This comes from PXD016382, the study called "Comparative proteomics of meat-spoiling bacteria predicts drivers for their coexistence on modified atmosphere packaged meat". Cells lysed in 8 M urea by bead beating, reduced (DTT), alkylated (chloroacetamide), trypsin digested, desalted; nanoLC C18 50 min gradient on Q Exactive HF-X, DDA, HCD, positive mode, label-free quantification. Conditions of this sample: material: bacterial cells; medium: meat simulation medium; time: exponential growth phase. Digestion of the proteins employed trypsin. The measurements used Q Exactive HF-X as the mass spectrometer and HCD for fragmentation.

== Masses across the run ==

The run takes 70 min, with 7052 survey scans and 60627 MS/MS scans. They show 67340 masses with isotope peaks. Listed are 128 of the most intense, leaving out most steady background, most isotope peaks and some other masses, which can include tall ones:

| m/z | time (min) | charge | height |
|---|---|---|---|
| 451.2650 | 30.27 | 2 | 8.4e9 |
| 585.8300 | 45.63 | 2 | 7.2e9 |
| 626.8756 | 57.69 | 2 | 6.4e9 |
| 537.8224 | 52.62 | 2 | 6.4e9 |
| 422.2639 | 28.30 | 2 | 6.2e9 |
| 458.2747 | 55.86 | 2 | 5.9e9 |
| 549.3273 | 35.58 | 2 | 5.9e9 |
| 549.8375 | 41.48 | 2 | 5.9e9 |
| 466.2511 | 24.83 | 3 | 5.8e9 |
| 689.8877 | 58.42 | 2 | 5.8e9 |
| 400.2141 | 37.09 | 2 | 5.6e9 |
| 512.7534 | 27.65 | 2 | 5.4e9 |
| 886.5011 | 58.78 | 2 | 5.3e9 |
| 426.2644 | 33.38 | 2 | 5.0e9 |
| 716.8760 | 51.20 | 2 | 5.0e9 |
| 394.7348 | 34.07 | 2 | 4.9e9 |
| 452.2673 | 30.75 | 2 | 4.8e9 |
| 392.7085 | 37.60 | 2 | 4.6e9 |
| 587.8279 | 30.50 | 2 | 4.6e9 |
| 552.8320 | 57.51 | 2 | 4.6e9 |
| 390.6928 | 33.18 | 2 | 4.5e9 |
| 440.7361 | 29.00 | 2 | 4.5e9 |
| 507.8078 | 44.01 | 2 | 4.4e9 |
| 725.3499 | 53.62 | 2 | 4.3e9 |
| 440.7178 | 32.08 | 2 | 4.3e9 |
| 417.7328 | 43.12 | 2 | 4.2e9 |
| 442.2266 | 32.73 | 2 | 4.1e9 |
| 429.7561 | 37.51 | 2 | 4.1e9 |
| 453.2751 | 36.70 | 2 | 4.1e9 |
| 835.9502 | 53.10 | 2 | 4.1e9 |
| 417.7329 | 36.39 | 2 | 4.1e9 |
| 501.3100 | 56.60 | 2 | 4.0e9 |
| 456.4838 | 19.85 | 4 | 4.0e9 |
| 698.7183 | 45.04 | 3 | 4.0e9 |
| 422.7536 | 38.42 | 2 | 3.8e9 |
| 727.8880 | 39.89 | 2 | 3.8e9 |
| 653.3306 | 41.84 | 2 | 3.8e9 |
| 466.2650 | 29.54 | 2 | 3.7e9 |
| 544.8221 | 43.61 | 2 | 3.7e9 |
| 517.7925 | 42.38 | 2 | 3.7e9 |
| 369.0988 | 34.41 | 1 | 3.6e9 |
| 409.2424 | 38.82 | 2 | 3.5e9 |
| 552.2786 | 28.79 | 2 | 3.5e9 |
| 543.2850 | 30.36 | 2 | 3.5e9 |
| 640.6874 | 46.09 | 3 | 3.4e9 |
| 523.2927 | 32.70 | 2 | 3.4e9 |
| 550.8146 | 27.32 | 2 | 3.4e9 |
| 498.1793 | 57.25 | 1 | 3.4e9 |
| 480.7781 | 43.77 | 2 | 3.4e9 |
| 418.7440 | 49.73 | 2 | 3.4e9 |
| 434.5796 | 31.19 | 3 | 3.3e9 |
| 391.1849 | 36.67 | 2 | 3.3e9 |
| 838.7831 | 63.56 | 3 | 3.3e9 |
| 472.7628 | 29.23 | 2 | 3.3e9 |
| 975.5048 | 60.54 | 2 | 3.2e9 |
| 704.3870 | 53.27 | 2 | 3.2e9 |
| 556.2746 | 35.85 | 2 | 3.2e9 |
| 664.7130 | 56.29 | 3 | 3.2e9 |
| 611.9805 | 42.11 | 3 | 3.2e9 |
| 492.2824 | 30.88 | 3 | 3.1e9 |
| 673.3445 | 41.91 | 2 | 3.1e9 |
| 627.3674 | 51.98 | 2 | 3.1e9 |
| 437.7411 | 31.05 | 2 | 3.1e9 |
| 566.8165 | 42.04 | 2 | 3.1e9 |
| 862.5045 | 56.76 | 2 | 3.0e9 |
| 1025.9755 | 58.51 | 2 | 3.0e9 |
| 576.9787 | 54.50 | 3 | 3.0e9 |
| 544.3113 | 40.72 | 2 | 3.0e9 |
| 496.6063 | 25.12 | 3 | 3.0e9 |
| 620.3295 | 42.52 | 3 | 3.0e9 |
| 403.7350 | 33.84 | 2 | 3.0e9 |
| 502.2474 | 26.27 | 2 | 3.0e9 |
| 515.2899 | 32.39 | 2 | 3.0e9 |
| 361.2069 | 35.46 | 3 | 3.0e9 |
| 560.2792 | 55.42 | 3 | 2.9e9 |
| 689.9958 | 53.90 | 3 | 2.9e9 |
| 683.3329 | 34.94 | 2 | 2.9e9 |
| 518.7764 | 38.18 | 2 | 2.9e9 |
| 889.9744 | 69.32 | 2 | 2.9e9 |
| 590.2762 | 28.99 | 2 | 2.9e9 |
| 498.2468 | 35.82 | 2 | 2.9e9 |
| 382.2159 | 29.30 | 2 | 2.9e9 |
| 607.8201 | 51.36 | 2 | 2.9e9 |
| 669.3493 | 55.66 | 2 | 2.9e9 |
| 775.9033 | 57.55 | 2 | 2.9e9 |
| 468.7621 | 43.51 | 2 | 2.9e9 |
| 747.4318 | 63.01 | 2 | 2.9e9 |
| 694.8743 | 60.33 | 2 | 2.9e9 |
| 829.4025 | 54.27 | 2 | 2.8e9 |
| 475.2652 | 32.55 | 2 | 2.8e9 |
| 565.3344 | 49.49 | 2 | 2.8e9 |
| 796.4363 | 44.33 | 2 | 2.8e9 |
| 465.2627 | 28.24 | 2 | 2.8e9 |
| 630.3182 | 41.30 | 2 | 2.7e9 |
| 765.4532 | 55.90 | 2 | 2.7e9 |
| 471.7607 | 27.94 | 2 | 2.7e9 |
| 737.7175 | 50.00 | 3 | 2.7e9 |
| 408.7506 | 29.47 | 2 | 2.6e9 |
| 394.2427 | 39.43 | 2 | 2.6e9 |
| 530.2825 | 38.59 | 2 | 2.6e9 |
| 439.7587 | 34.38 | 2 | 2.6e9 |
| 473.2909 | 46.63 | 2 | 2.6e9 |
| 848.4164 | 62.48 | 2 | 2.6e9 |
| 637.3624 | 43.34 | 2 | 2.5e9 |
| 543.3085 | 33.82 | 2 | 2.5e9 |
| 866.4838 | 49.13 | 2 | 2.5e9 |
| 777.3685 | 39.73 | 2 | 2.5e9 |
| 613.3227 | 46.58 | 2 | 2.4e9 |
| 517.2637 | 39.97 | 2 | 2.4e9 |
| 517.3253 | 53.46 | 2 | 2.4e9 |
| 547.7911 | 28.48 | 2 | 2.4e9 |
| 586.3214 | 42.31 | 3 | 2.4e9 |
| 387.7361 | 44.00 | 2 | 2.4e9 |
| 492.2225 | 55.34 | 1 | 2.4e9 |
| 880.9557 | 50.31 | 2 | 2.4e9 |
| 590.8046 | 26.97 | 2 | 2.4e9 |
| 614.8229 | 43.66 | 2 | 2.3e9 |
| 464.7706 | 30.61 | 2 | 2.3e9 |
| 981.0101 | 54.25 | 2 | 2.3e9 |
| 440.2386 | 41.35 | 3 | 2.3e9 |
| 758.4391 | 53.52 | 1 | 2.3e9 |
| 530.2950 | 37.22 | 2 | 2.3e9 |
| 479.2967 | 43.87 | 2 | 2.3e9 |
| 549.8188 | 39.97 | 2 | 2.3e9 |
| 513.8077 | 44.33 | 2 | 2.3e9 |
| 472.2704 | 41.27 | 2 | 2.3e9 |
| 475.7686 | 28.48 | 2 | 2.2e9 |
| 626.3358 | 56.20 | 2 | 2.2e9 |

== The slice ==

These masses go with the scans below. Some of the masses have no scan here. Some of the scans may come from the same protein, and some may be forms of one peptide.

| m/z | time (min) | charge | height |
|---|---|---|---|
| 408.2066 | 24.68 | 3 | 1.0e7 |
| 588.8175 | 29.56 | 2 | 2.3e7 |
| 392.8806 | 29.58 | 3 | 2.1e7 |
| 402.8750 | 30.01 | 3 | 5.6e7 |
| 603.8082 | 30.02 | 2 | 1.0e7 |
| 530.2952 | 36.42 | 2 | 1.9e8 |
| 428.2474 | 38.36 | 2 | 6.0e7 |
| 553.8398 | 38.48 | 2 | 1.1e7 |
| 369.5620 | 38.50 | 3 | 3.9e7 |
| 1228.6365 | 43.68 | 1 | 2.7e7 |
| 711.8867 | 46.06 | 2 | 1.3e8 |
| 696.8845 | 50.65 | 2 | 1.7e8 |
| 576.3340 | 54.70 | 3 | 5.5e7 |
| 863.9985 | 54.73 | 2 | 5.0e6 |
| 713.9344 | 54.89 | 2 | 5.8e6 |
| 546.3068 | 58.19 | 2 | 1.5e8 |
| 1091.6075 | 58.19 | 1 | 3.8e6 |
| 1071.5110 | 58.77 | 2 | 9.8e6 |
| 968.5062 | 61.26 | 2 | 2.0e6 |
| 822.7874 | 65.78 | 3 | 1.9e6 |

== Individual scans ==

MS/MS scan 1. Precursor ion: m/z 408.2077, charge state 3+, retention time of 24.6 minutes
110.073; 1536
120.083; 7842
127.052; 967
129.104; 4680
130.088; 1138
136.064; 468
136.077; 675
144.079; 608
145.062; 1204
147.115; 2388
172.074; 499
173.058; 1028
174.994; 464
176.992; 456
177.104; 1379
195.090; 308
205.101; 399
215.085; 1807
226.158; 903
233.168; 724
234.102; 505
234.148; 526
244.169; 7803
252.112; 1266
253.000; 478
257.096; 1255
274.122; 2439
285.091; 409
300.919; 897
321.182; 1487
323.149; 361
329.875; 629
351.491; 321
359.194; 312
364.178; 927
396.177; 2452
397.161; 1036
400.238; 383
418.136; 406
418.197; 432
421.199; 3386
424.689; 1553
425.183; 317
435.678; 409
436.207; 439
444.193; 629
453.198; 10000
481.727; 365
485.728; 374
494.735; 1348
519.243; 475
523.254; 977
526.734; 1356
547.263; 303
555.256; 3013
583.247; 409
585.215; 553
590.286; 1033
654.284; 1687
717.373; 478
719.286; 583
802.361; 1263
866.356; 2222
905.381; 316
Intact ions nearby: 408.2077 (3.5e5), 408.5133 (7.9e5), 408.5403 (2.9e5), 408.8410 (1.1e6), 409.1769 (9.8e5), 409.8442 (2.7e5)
Identified fragments: 147.12: y1 +K | 244.17: y2 +P | 359.19: y3 +D | 481.73: y8(2+) | 555.26: y9(2+) +F | 717.37: b6 | 129.10: y1-H2O | 130.09: y1-NH3 | 226.16: y2-H2O | 400.24: b3-NH3 | 233.17: a2 | 120.08: F immonium
Suggested sequence: IFRNEGM[Oxidation]DPK 99%
Protein: Lysine--tRNA ligase (lysS, A0AB35G1K0)
Probable co-eluting peptide: NGFGGHAM[Oxidation]DSSK (3+), giving 172.07: b2 | 234.15: y2 | 321.18: y3 | 436.21: y4 | 583.25: y5 | 654.28: y6 | 905.38: y9

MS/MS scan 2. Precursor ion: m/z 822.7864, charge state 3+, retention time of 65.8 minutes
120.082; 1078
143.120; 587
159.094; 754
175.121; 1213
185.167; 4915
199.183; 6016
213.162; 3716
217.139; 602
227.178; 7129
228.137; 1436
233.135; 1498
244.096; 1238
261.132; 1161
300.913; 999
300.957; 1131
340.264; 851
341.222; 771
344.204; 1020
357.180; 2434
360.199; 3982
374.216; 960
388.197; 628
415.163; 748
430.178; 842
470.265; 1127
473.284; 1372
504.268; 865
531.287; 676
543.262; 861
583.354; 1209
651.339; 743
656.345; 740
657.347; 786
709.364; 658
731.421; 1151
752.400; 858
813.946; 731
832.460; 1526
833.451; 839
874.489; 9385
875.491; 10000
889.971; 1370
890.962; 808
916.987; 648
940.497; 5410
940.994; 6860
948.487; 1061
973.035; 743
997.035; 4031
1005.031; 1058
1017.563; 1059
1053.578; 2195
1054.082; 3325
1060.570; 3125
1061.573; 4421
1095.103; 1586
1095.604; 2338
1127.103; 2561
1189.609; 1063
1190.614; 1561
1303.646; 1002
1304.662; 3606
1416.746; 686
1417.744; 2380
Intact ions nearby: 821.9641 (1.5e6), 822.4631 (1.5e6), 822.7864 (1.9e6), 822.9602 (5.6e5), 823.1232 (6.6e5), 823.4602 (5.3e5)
Identified fragments: 175.12: y1 +R | 504.27: y4 +PTM | 651.34: y5 +F | 731.42: y12(2+) | 832.46: y14(2+) +SD | 889.97: y15(2+) +D | 940.50: y16(2+) +T | 997.04: y17(2+) +L | 1053.58: y18(2+) +L | 1127.10: y19(2+) +M[Oxidation] | 213.16: b2 +LV | 360.20: b3 +M[Oxidation] | 473.28: b4 +L | 1095.10: y19-CH4SO(2+) | 973.04: b17-NH3(2+) | 185.17: a2 | 374.22: int. M[Oxidation]LL | 120.08: F immonium | 940.99: y16(2+) M+1 | 1054.08: y18(2+) M+1 | 1095.60: y19-CH4SO(2+) M+1
Suggested sequence: LVM[Oxidation]LLTDSDTIRDVLLFPTMR via the M+1 peak 99%
Protein: Lysine--tRNA ligase (lysS, A0AB35G1K0)

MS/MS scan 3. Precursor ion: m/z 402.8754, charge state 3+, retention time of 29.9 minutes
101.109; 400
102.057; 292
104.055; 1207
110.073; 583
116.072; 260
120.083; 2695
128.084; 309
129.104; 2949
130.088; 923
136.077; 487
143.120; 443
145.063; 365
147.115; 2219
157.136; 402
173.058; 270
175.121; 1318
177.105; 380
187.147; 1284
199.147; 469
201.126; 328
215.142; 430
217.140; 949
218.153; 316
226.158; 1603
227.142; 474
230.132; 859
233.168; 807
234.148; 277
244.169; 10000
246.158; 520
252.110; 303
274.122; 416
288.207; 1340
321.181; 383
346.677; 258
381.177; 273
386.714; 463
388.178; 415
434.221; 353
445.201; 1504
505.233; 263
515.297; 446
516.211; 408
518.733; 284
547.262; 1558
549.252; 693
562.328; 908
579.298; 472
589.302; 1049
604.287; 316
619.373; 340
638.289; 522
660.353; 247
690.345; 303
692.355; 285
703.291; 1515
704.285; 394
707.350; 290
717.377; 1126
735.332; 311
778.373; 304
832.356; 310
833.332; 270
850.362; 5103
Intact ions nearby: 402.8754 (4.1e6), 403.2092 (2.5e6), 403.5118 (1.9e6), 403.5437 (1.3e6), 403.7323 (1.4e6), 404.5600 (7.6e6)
Relative to scan 1, the neutral mass is about 16.00 Da lighter. Shared peaks include that scan's b6, y1 and y2.
Identified fragments: 147.12: y1 +K | 244.17: y2 +P | 547.26: y5 +GMD | 660.35: b5 | 717.38: b6 +G | 129.10: y1-H2O | 130.09: y1-NH3 | 226.16: y2-H2O | 227.14: y2-NH3 | 233.17: a2 | 101.11: K immonium | 102.06: E immonium | 104.06: M immonium | 120.08: F immonium
Suggested sequence: IFRNEGMDPK 90%
Protein: Lysine--tRNA ligase (lysS, A0AB35G1K0)

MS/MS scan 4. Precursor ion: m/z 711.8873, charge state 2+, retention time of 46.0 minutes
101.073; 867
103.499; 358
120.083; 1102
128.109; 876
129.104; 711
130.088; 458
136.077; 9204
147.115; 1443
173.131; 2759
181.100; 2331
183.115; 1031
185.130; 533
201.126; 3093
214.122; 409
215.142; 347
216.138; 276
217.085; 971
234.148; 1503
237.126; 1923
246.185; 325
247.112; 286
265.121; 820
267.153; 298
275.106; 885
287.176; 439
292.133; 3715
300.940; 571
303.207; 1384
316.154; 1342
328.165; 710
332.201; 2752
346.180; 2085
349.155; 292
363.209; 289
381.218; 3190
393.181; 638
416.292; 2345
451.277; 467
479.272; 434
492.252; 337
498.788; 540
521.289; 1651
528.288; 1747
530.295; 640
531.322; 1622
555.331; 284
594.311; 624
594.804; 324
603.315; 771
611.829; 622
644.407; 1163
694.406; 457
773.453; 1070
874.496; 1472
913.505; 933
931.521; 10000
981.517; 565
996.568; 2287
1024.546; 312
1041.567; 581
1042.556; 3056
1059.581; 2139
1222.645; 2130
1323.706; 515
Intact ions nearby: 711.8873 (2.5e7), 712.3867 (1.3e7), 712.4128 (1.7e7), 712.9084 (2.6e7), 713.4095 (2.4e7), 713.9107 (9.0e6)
Identified fragments: 147.12: y1 +K | 246.19: y2 +V | 303.21: y3 +G | 416.29: y4 +L | 531.32: y5 +D | 644.41: y6 +I | 773.45: y7 +E | 874.50: y8 +T | 931.52: y9 +G | 1059.58: y10 +Q | 530.30: y10(2+) | 1222.65: y11 +Y | 611.83: y11(2+) | 1323.71: y12 +T | 201.13: b2 +VT | 492.25: b4 +YQ | 129.10: y1-H2O | 130.09: y1-NH3 | 913.51: y9-H2O | 1041.57: y10-H2O | 1042.56: y10-NH3 | 521.29: y10-H2O(2+) | 603.32: y11-NH3(2+) | 183.12: b2-H2O | 346.18: b3-H2O | 173.13: a2 | 237.13: int. TY-CO | 247.11: int. TY-H2O | 265.12: int. TY | 292.13: int. YQ | 349.16: int. YQG | 393.18: int. TYQ | 101.07: Q immonium | 136.08: Y immonium
Suggested sequence: VTYQGTEIDLGVK 99%
Protein: Lysine--tRNA ligase (lysS, A0AB35G1K0)

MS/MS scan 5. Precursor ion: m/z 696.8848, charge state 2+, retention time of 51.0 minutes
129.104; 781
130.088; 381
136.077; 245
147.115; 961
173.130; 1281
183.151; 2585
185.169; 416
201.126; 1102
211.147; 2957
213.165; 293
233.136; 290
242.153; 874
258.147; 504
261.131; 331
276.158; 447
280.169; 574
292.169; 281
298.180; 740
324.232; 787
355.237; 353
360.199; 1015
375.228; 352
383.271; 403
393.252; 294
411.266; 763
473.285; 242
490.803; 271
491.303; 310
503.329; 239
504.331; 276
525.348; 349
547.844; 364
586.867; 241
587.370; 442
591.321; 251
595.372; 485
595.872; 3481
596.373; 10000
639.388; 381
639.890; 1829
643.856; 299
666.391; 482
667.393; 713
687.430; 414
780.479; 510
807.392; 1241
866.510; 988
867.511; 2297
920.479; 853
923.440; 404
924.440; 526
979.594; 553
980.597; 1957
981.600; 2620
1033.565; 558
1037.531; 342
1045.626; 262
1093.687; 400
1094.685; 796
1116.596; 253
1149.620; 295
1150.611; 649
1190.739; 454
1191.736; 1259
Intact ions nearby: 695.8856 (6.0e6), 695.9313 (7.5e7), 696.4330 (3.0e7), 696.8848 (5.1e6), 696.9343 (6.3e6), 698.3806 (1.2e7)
Identified fragments: 591.32: y5 | 807.39: y7 +TD | 920.48: y8 +L | 1033.57: y9 +L | 213.17: b2 +LV | 360.20: b3 +M[Oxidation] | 473.29: b4 +L | 1116.60: y10-CH4SO | 185.17: a2
Suggested sequence: LVM[Oxidation]LLTDSDTIR 90%
Protein: Lysine--tRNA ligase (lysS, A0AB35G1K0)

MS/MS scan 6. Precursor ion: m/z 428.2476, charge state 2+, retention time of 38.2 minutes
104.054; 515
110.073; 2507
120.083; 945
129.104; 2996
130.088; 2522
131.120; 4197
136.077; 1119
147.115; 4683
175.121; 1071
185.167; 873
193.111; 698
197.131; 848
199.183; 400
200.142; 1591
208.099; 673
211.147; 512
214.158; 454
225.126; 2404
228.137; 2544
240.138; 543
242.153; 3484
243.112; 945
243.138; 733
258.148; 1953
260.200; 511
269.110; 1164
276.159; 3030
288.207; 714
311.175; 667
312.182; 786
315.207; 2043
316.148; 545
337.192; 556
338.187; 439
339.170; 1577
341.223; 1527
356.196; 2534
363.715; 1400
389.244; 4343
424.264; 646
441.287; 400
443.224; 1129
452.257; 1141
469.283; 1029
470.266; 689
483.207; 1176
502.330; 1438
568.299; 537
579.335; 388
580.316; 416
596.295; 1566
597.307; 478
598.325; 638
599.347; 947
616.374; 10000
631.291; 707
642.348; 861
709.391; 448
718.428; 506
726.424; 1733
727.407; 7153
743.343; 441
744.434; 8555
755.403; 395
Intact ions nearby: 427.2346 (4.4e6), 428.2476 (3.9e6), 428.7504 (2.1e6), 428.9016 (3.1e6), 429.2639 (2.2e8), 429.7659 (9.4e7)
Identified fragments: 147.12: y1 +K | 260.20: y2 +I | 718.43: y6 | 269.11: b2 +HM | 483.21: b4 +VD | 596.30: b5 +L | 129.10: y1-H2O | 130.09: y1-NH3 | 568.30: a5 | 104.05: M immonium | 110.07: H immonium
Suggested sequence: HMVDLIK 90%
Protein: Lysine--tRNA ligase (lysS, A0AB35G1K0)

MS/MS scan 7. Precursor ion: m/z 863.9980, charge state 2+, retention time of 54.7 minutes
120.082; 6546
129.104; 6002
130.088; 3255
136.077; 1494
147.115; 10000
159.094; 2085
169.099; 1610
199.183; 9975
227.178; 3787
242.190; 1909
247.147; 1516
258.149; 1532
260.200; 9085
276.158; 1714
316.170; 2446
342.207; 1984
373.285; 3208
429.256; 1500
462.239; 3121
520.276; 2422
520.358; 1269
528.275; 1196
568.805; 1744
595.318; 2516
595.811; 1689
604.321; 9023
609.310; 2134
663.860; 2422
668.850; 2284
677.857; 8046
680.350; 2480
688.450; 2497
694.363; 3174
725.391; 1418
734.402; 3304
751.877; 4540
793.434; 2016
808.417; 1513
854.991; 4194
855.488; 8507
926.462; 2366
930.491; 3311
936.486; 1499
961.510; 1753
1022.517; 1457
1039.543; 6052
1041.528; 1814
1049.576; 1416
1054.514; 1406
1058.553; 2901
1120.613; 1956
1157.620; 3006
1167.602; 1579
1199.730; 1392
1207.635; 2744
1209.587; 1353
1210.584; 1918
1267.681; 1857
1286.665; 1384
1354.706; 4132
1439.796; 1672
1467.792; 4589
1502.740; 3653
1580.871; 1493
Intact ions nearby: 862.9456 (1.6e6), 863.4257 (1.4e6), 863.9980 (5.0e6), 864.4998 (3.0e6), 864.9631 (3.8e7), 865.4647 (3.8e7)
Identified fragments: 147.12: y1 +K | 260.20: y2 +I | 373.29: y3 +I | 520.36: y4 +F | 688.45: y6 +PA | 528.28: b4 | 926.46: b8 | 1039.54: b9 +L | 520.28: b9(2+) | 568.81: b10(2+) +P | 1207.64: b11 +A | 604.32: b11(2+) | 1354.71: b12 +F | 677.86: b12(2+) | 1467.79: b13 +I | 734.40: b13(2+) | 1580.87: b14 +I | 129.10: y1-H2O | 130.09: y1-NH3 | 242.19: y2-H2O | 1022.52: b9-NH3 | 595.32: b11-H2O(2+) | 595.81: b11-NH3(2+) | 668.85: b12-H2O(2+) | 725.39: b13-H2O(2+) | 1439.80: a13 | 854.99: precursor-H2O(2+) | 855.49: precursor-NH3(2+) | 169.10: int. PA | 316.17: int. PAF | 429.26: int. LPAF | 120.08: F immonium | 159.09: W immonium
Suggested sequence: QWGRPATELPAFIIK 99%
Protein: UDP-galactopyranose mutase (glf, A0AB35FXB1)
Probable co-eluting peptide: LIDTEVQHLAFWEK (2+), giving 227.18: b2 | 276.16: y2 | 342.21: b3 | 462.24: y3 | 609.31: y4 | 680.35: y5 | 793.43: y6 | 930.49: y7 | 936.49: b8 | 1049.58: b9 | 1058.55: y8 | 1120.61: b10 | 1157.62: y9 | 1267.68: b11 | 1286.67: y10 | 1502.74: y12

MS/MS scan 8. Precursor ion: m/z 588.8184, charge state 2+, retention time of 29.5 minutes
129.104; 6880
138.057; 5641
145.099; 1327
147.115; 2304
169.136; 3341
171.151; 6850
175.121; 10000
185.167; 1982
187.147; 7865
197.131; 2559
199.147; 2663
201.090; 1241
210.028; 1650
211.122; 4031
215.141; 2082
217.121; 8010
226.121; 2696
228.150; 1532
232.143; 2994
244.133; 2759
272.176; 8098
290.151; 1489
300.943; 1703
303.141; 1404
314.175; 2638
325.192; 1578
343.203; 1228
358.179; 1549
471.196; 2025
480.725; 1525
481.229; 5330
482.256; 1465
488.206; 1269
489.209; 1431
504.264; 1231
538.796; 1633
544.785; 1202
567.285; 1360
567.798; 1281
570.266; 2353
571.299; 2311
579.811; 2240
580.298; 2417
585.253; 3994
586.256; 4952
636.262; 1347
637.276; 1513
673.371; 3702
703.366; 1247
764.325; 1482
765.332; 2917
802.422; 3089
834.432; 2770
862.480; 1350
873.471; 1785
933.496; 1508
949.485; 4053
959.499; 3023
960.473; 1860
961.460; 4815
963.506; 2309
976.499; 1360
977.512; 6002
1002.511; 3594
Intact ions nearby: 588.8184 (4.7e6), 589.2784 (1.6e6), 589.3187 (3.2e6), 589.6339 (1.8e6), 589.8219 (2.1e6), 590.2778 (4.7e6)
Identified fragments: 175.12: y1 +R | 673.37: y6 | 949.49: y8 +FE | 228.15: b2 +AR | 504.26: b4 +FE | 703.37: b6 +AQ | 802.42: b7 +V | 873.47: b8 +A | 1002.51: b9 +E | 358.18: y3-NH3 | 544.79: y9-NH3(2+) | 211.12: b2-NH3 | 579.81: precursor-H2O(2+) | 580.30: precursor-NH3(2+)
Suggested sequence: ARFEAQVAER 99%
Protein: Lysine--tRNA ligase (lysS, A0AB35G1K0)

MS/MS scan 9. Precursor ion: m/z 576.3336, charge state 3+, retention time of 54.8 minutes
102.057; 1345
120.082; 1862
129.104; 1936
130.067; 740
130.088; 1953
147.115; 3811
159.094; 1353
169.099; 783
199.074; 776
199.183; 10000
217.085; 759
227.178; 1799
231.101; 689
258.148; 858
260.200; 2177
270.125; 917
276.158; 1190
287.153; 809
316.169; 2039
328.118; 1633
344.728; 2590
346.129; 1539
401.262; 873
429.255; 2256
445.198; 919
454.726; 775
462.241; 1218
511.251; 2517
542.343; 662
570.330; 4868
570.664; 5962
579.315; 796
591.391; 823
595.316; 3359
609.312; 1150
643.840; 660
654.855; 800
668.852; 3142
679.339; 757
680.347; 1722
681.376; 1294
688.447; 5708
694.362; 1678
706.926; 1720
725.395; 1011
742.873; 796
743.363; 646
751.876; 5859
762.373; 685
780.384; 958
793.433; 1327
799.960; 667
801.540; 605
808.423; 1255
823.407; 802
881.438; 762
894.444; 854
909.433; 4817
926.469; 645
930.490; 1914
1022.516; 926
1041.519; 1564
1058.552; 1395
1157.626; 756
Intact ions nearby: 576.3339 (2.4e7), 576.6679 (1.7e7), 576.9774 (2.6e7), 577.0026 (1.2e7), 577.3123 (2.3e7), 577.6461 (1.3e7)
The same neutral mass as scan 7, at another charge and at about the same time. Shared peaks include scan 7's y1, y2 and y6.
Identified fragments: 147.12: y1 +K | 260.20: y2 +I | 591.39: y5 +AFI | 688.45: y6 +P | 344.73: y6(2+) | 801.54: y7 +L | 706.93: y13(2+) | 799.96: y14(2+) +W | 129.10: y1-H2O | 130.09: y1-NH3 | 511.25: b4-NH3 | 679.34: b6-NH3 | 780.38: b7-NH3 | 909.43: b8-NH3 | 454.73: b8-H2O(2+) | 1022.52: b9-NH3 | 595.32: b11-H2O(2+) | 668.85: b12-H2O(2+) | 725.40: b13-H2O(2+) | 287.15: a2 | 570.33: precursor-H2O(3+) | 169.10: int. PA | 231.10: int. TE | 316.17: int. PAF | 429.26: int. LPAF | 542.34: int. PAFII | 102.06: E immonium | 120.08: F immonium | 159.09: W immonium | 570.66: precursor-H2O(3+) M+1
Suggested sequence: QWGRPATELPAFIIK 99%
Protein: UDP-galactopyranose mutase (glf, A0AB35FXB1)
Probable co-eluting peptide: LIDTEVQHLAFWEK (3+), giving 227.18: b2 | 276.16: y2 | 462.24: y3 | 609.31: y4 | 680.35: y5 | 793.43: y6 | 930.49: y7 | 1058.55: y8 | 1157.63: y9

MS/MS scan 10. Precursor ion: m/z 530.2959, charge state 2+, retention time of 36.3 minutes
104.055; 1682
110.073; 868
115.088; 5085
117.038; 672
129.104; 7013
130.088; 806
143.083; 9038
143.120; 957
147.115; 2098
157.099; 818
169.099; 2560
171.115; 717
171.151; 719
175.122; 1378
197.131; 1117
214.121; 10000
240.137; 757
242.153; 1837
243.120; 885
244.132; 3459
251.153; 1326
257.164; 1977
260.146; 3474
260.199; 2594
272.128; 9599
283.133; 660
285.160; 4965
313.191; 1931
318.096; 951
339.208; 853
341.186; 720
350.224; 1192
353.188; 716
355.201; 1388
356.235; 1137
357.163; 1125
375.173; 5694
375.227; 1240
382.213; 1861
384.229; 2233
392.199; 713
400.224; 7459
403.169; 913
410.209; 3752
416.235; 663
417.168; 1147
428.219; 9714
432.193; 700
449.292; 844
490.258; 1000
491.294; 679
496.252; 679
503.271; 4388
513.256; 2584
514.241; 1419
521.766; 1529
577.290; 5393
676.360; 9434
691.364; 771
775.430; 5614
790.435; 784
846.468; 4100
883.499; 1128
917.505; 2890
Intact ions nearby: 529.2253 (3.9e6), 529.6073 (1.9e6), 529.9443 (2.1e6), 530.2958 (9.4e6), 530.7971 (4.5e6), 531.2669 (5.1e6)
Identified fragments: 147.12: y1 +K | 260.20: y2 +L | 375.23: y3 +D | 490.26: y4 +D | 577.29: y5 +S | 676.36: y6 +V | 775.43: y7 +V | 846.47: y8 +A | 917.51: y9 +A | 143.08: b2 +AA | 214.12: b3 +A | 285.16: b4 +A | 384.23: b5 +V | 129.10: y1-H2O | 130.09: y1-NH3 | 115.09: a2 | 257.16: a4 | 356.24: a5 | 143.12: int. AV-CO | 171.12: int. AV | 242.15: int. AAV | 313.19: int. AAAV | 318.10: int. SDD | 417.17: int. VSDD
Suggested sequence: AAAAVVSDDLK 99%
Protein: Lysine--tRNA ligase (lysS, A0AB35G1K0)

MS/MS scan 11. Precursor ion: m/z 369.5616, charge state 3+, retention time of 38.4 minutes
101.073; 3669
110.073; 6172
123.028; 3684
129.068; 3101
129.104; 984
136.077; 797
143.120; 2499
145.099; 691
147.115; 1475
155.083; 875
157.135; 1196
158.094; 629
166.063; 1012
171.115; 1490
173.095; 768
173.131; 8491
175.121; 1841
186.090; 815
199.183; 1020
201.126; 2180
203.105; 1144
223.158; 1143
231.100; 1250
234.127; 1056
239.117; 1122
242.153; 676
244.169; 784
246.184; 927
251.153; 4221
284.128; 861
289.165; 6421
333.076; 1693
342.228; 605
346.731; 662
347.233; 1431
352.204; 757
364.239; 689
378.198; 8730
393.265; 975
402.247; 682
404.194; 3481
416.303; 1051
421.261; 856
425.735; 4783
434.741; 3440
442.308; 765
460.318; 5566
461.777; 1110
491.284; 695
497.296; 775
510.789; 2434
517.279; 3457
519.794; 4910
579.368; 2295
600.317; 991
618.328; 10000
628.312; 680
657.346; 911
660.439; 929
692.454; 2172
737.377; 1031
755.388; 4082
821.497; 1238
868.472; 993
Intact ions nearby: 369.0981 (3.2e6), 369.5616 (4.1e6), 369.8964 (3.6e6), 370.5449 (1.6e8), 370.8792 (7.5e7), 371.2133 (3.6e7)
Identified fragments: 175.12: y1 +R | 416.30: y3 +LK | 579.37: y4 +Y | 692.45: y5 +L | 346.73: y5(2+) | 821.50: y6 +E | 461.78: y7(2+) +T | 497.30: y8(2+) +A | 158.09: y1-NH3 | 402.25: y6-H2O(2+) | 157.14: a2 | 136.08: Y immonium
Suggested sequence: IATELYLKR 90%
Protein: Lysine--tRNA ligase (lysS, A0AB35G1K0)
Probable co-eluting peptide: AGILHTIDGGR (3+), giving 129.07: b2 | 242.15: b3 | 289.17: y3 | 404.19: y4 | 517.28: y5 | 618.33: y6 | 755.39: y7 | 868.47: y8

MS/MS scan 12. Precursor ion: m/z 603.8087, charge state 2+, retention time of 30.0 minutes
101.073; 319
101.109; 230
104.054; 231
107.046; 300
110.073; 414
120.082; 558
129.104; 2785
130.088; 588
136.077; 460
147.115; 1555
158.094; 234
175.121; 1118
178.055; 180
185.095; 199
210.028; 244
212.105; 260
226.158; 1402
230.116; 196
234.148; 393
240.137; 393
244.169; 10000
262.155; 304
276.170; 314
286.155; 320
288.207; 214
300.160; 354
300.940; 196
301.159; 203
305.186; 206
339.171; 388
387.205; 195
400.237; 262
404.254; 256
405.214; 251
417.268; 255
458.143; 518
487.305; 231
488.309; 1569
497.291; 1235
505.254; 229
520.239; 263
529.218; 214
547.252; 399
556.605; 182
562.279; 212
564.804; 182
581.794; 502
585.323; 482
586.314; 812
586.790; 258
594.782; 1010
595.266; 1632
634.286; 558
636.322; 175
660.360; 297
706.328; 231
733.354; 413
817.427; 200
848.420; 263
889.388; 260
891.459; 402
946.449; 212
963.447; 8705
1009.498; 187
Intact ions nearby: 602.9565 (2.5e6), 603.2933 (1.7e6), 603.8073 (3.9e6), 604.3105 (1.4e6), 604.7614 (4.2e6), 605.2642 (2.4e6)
Same neutral mass as scan 3, in a different charge state and at about the same time. Recurring here: that scan's b5, y1 and y2.
Identified fragments: 147.12: y1 +K | 244.17: y2 +P | 946.45: y8 | 417.27: b3 +IFR | 660.36: b5 +NE | 848.42: b7 +GM | 963.45: b8 +D | 129.10: y1-H2O | 130.09: y1-NH3 | 226.16: y2-H2O | 400.24: b3-NH3 | 101.11: K immonium | 104.05: M immonium | 120.08: F immonium
Suggested sequence: IFRNEGMDPK 99%
Protein: Lysine--tRNA ligase (lysS, A0AB35G1K0)

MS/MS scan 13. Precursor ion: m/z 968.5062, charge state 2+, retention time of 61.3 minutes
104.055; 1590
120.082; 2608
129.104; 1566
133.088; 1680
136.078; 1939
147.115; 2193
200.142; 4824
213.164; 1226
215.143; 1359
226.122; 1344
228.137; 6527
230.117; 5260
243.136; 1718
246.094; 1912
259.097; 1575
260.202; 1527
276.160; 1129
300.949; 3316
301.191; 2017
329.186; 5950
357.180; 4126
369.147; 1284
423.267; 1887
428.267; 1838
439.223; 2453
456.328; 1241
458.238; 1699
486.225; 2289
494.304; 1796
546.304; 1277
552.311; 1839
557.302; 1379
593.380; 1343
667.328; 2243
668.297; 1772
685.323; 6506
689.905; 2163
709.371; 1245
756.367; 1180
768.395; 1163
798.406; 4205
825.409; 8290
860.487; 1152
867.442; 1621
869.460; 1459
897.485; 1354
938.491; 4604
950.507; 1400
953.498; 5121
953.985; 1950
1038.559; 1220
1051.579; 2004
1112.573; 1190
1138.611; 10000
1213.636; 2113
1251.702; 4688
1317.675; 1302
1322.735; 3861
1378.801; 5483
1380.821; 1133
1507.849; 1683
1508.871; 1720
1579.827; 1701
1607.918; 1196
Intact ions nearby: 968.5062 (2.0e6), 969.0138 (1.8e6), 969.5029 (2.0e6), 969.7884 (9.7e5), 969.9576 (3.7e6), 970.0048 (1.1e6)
Identified fragments: 147.12: y1 +K | 276.16: y2 +E | 439.22: y3 +Y | 552.31: y4 +I | 768.40: y6 +TD | 825.41: y7 +G | 938.49: y8 +I | 1051.58: y9 +L | 1138.61: y10 +S | 1251.70: y11 +I | 1322.74: y12 +A | 1579.83: y14 +EQ | 228.14: b2 +NL | 357.18: b3 +E | 486.23: b4 +E | 685.32: b6 +QA | 798.41: b7 +I | 129.10: y1-H2O | 668.30: b6-NH3 | 200.14: a2 | 329.19: a3 | 215.14: int. LE-CO | 243.14: int. LE | 259.10: int. EE | 136.08: Y immonium
Suggested sequence: NLEEQAISLIGTDIYEK 90%
Protein: UDP-galactopyranose mutase (glf, A0AB35FXB1)

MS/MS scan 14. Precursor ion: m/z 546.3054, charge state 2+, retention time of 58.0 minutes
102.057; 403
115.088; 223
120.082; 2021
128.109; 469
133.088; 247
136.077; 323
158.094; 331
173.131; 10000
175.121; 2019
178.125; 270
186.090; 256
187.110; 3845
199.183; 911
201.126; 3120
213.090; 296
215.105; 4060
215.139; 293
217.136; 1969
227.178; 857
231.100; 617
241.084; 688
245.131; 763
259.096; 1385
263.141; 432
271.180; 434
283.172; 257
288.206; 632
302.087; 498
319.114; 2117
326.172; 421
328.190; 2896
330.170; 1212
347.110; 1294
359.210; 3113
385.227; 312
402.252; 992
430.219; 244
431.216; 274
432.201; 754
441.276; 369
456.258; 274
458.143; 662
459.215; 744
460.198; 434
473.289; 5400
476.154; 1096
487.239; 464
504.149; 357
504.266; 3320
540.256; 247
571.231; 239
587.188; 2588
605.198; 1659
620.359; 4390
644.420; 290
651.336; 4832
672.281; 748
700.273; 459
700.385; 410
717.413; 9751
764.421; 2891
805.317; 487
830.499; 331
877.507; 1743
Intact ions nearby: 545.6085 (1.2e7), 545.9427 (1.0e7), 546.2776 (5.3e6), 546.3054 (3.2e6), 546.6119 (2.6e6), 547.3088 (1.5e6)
Identified fragments: 175.12: y1 +R | 504.27: y4 +PTM | 651.34: y5 +F | 326.17: y5(2+) | 764.42: y6 +L | 877.51: y7 +L | 215.11: b2 +DV | 328.19: b3 +L | 441.28: b4 +L | 158.09: y1-NH3 | 487.24: y4-NH3 | 187.11: a2 | 120.08: F immonium
Suggested sequence: DVLLFPTMR 99%
Protein: Lysine--tRNA ligase (lysS, A0AB35G1K0)

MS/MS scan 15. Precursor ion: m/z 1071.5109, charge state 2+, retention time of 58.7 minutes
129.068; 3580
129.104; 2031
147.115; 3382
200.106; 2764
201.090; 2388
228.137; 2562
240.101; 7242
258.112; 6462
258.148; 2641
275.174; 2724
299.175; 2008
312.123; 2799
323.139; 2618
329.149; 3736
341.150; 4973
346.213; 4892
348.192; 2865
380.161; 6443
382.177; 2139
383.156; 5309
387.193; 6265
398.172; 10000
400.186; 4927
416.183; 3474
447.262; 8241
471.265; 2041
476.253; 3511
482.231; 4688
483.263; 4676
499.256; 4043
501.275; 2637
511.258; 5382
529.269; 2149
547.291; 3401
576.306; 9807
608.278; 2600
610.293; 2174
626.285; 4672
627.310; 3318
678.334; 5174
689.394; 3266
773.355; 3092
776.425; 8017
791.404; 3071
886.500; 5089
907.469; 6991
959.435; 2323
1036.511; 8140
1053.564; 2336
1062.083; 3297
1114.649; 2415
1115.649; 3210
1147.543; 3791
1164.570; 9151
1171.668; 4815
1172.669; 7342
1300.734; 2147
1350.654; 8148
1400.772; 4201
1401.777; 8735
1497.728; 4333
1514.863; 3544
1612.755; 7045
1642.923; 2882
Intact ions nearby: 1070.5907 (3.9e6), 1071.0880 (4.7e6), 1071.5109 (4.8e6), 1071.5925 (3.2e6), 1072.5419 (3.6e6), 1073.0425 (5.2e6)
Identified fragments: 147.12: y1 +K | 275.17: y2 +Q | 346.21: y3 +A | 447.26: y4 +T | 576.31: y5 +E | 689.39: y6 +I | 776.43: y7 +S | 907.47: y8 +M | 1036.51: y9 +E | 1164.57: y10 +Q | 1350.65: y11 +W | 1497.73: y12 +F | 1612.76: y13 +D | 258.11: b2 +EQ | 416.18: b4 +TG | 529.27: b5 +I | 129.10: y1-H2O | 258.15: y2-NH3 | 1147.54: y10-NH3 | 240.10: b2-H2O | 341.15: b3-H2O | 398.17: b4-H2O | 511.26: b5-H2O | 626.29: b6-H2O | 773.36: b7-H2O | 959.44: b8-H2O | 501.28: a5 | 200.11: int. AQ | 387.19: int. TGID
Suggested sequence: EQTGIDFWQEMSIETAQK via the M+1 peak 99%
Protein: Lysine--tRNA ligase (lysS, A0AB35G1K0)

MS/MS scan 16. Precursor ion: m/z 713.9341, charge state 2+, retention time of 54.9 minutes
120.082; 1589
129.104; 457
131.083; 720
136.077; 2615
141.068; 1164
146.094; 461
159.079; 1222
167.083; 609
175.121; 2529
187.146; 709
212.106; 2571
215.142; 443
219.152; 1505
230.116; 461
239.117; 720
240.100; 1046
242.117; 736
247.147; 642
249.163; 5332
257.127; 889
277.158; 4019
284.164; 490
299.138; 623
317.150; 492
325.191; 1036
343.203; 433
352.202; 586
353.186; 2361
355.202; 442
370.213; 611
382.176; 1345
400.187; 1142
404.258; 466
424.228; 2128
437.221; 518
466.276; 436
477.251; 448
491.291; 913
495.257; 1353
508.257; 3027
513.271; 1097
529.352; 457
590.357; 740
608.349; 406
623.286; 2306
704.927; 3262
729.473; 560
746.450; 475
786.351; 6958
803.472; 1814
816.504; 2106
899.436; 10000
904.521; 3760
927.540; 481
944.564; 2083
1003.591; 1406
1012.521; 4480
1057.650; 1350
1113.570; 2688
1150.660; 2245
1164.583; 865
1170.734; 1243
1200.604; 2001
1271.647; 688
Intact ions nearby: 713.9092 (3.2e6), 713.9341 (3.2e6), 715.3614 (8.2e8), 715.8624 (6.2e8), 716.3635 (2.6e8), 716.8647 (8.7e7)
Identified fragments: no ion series assigned
Suggested sequence: not identified

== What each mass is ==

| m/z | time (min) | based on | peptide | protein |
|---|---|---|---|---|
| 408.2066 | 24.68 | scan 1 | IFRNEGM[Oxidation]DPK | lysS |
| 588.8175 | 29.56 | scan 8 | ARFEAQVAER | lysS |
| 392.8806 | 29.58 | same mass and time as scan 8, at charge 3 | ARFEAQVAER | lysS |
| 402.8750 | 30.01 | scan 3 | IFRNEGMDPK | lysS |
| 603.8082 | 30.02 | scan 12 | IFRNEGMDPK | lysS |
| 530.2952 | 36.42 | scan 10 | AAAAVVSDDLK | lysS |
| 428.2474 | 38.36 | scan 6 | HMVDLIK | lysS |
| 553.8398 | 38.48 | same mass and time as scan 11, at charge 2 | IATELYLKR | lysS |
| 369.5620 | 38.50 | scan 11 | IATELYLKR | lysS |
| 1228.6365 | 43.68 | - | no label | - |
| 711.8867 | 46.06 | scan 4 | VTYQGTEIDLGVK | lysS |
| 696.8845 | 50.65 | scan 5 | LVM[Oxidation]LLTDSDTIR | lysS |
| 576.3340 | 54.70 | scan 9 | QWGRPATELPAFIIK | glf |
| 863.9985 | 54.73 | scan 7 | QWGRPATELPAFIIK | glf |
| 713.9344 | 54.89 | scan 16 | no label | - |
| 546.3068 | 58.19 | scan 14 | DVLLFPTMR | lysS |
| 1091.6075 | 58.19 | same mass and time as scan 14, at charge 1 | DVLLFPTMR | lysS |
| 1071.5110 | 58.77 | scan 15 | EQTGIDFWQEMSIETAQK via the M+1 peak | lysS |
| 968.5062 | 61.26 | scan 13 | NLEEQAISLIGTDIYEK | glf |
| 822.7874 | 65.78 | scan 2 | LVM[Oxidation]LLTDSDTIRDVLLFPTMR via the M+1 peak | lysS |

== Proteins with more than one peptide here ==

- Scans 1, 2, 3, 4, 5, 6, 8, 10, 11, 12, 14 and 15: 10 peptides of Lysine--tRNA ligase (lysS, A0AB35G1K0). These scans cover residues 230-238, 253-262, 292-315, 320-344, 429-438 and 473-493 of its 493 residues.
- Scans 7, 9 and 13: 2 peptides of UDP-galactopyranose mutase (glf, A0AB35FXB1). These scans cover residues 142-158 and 167-181 of its 396 residues.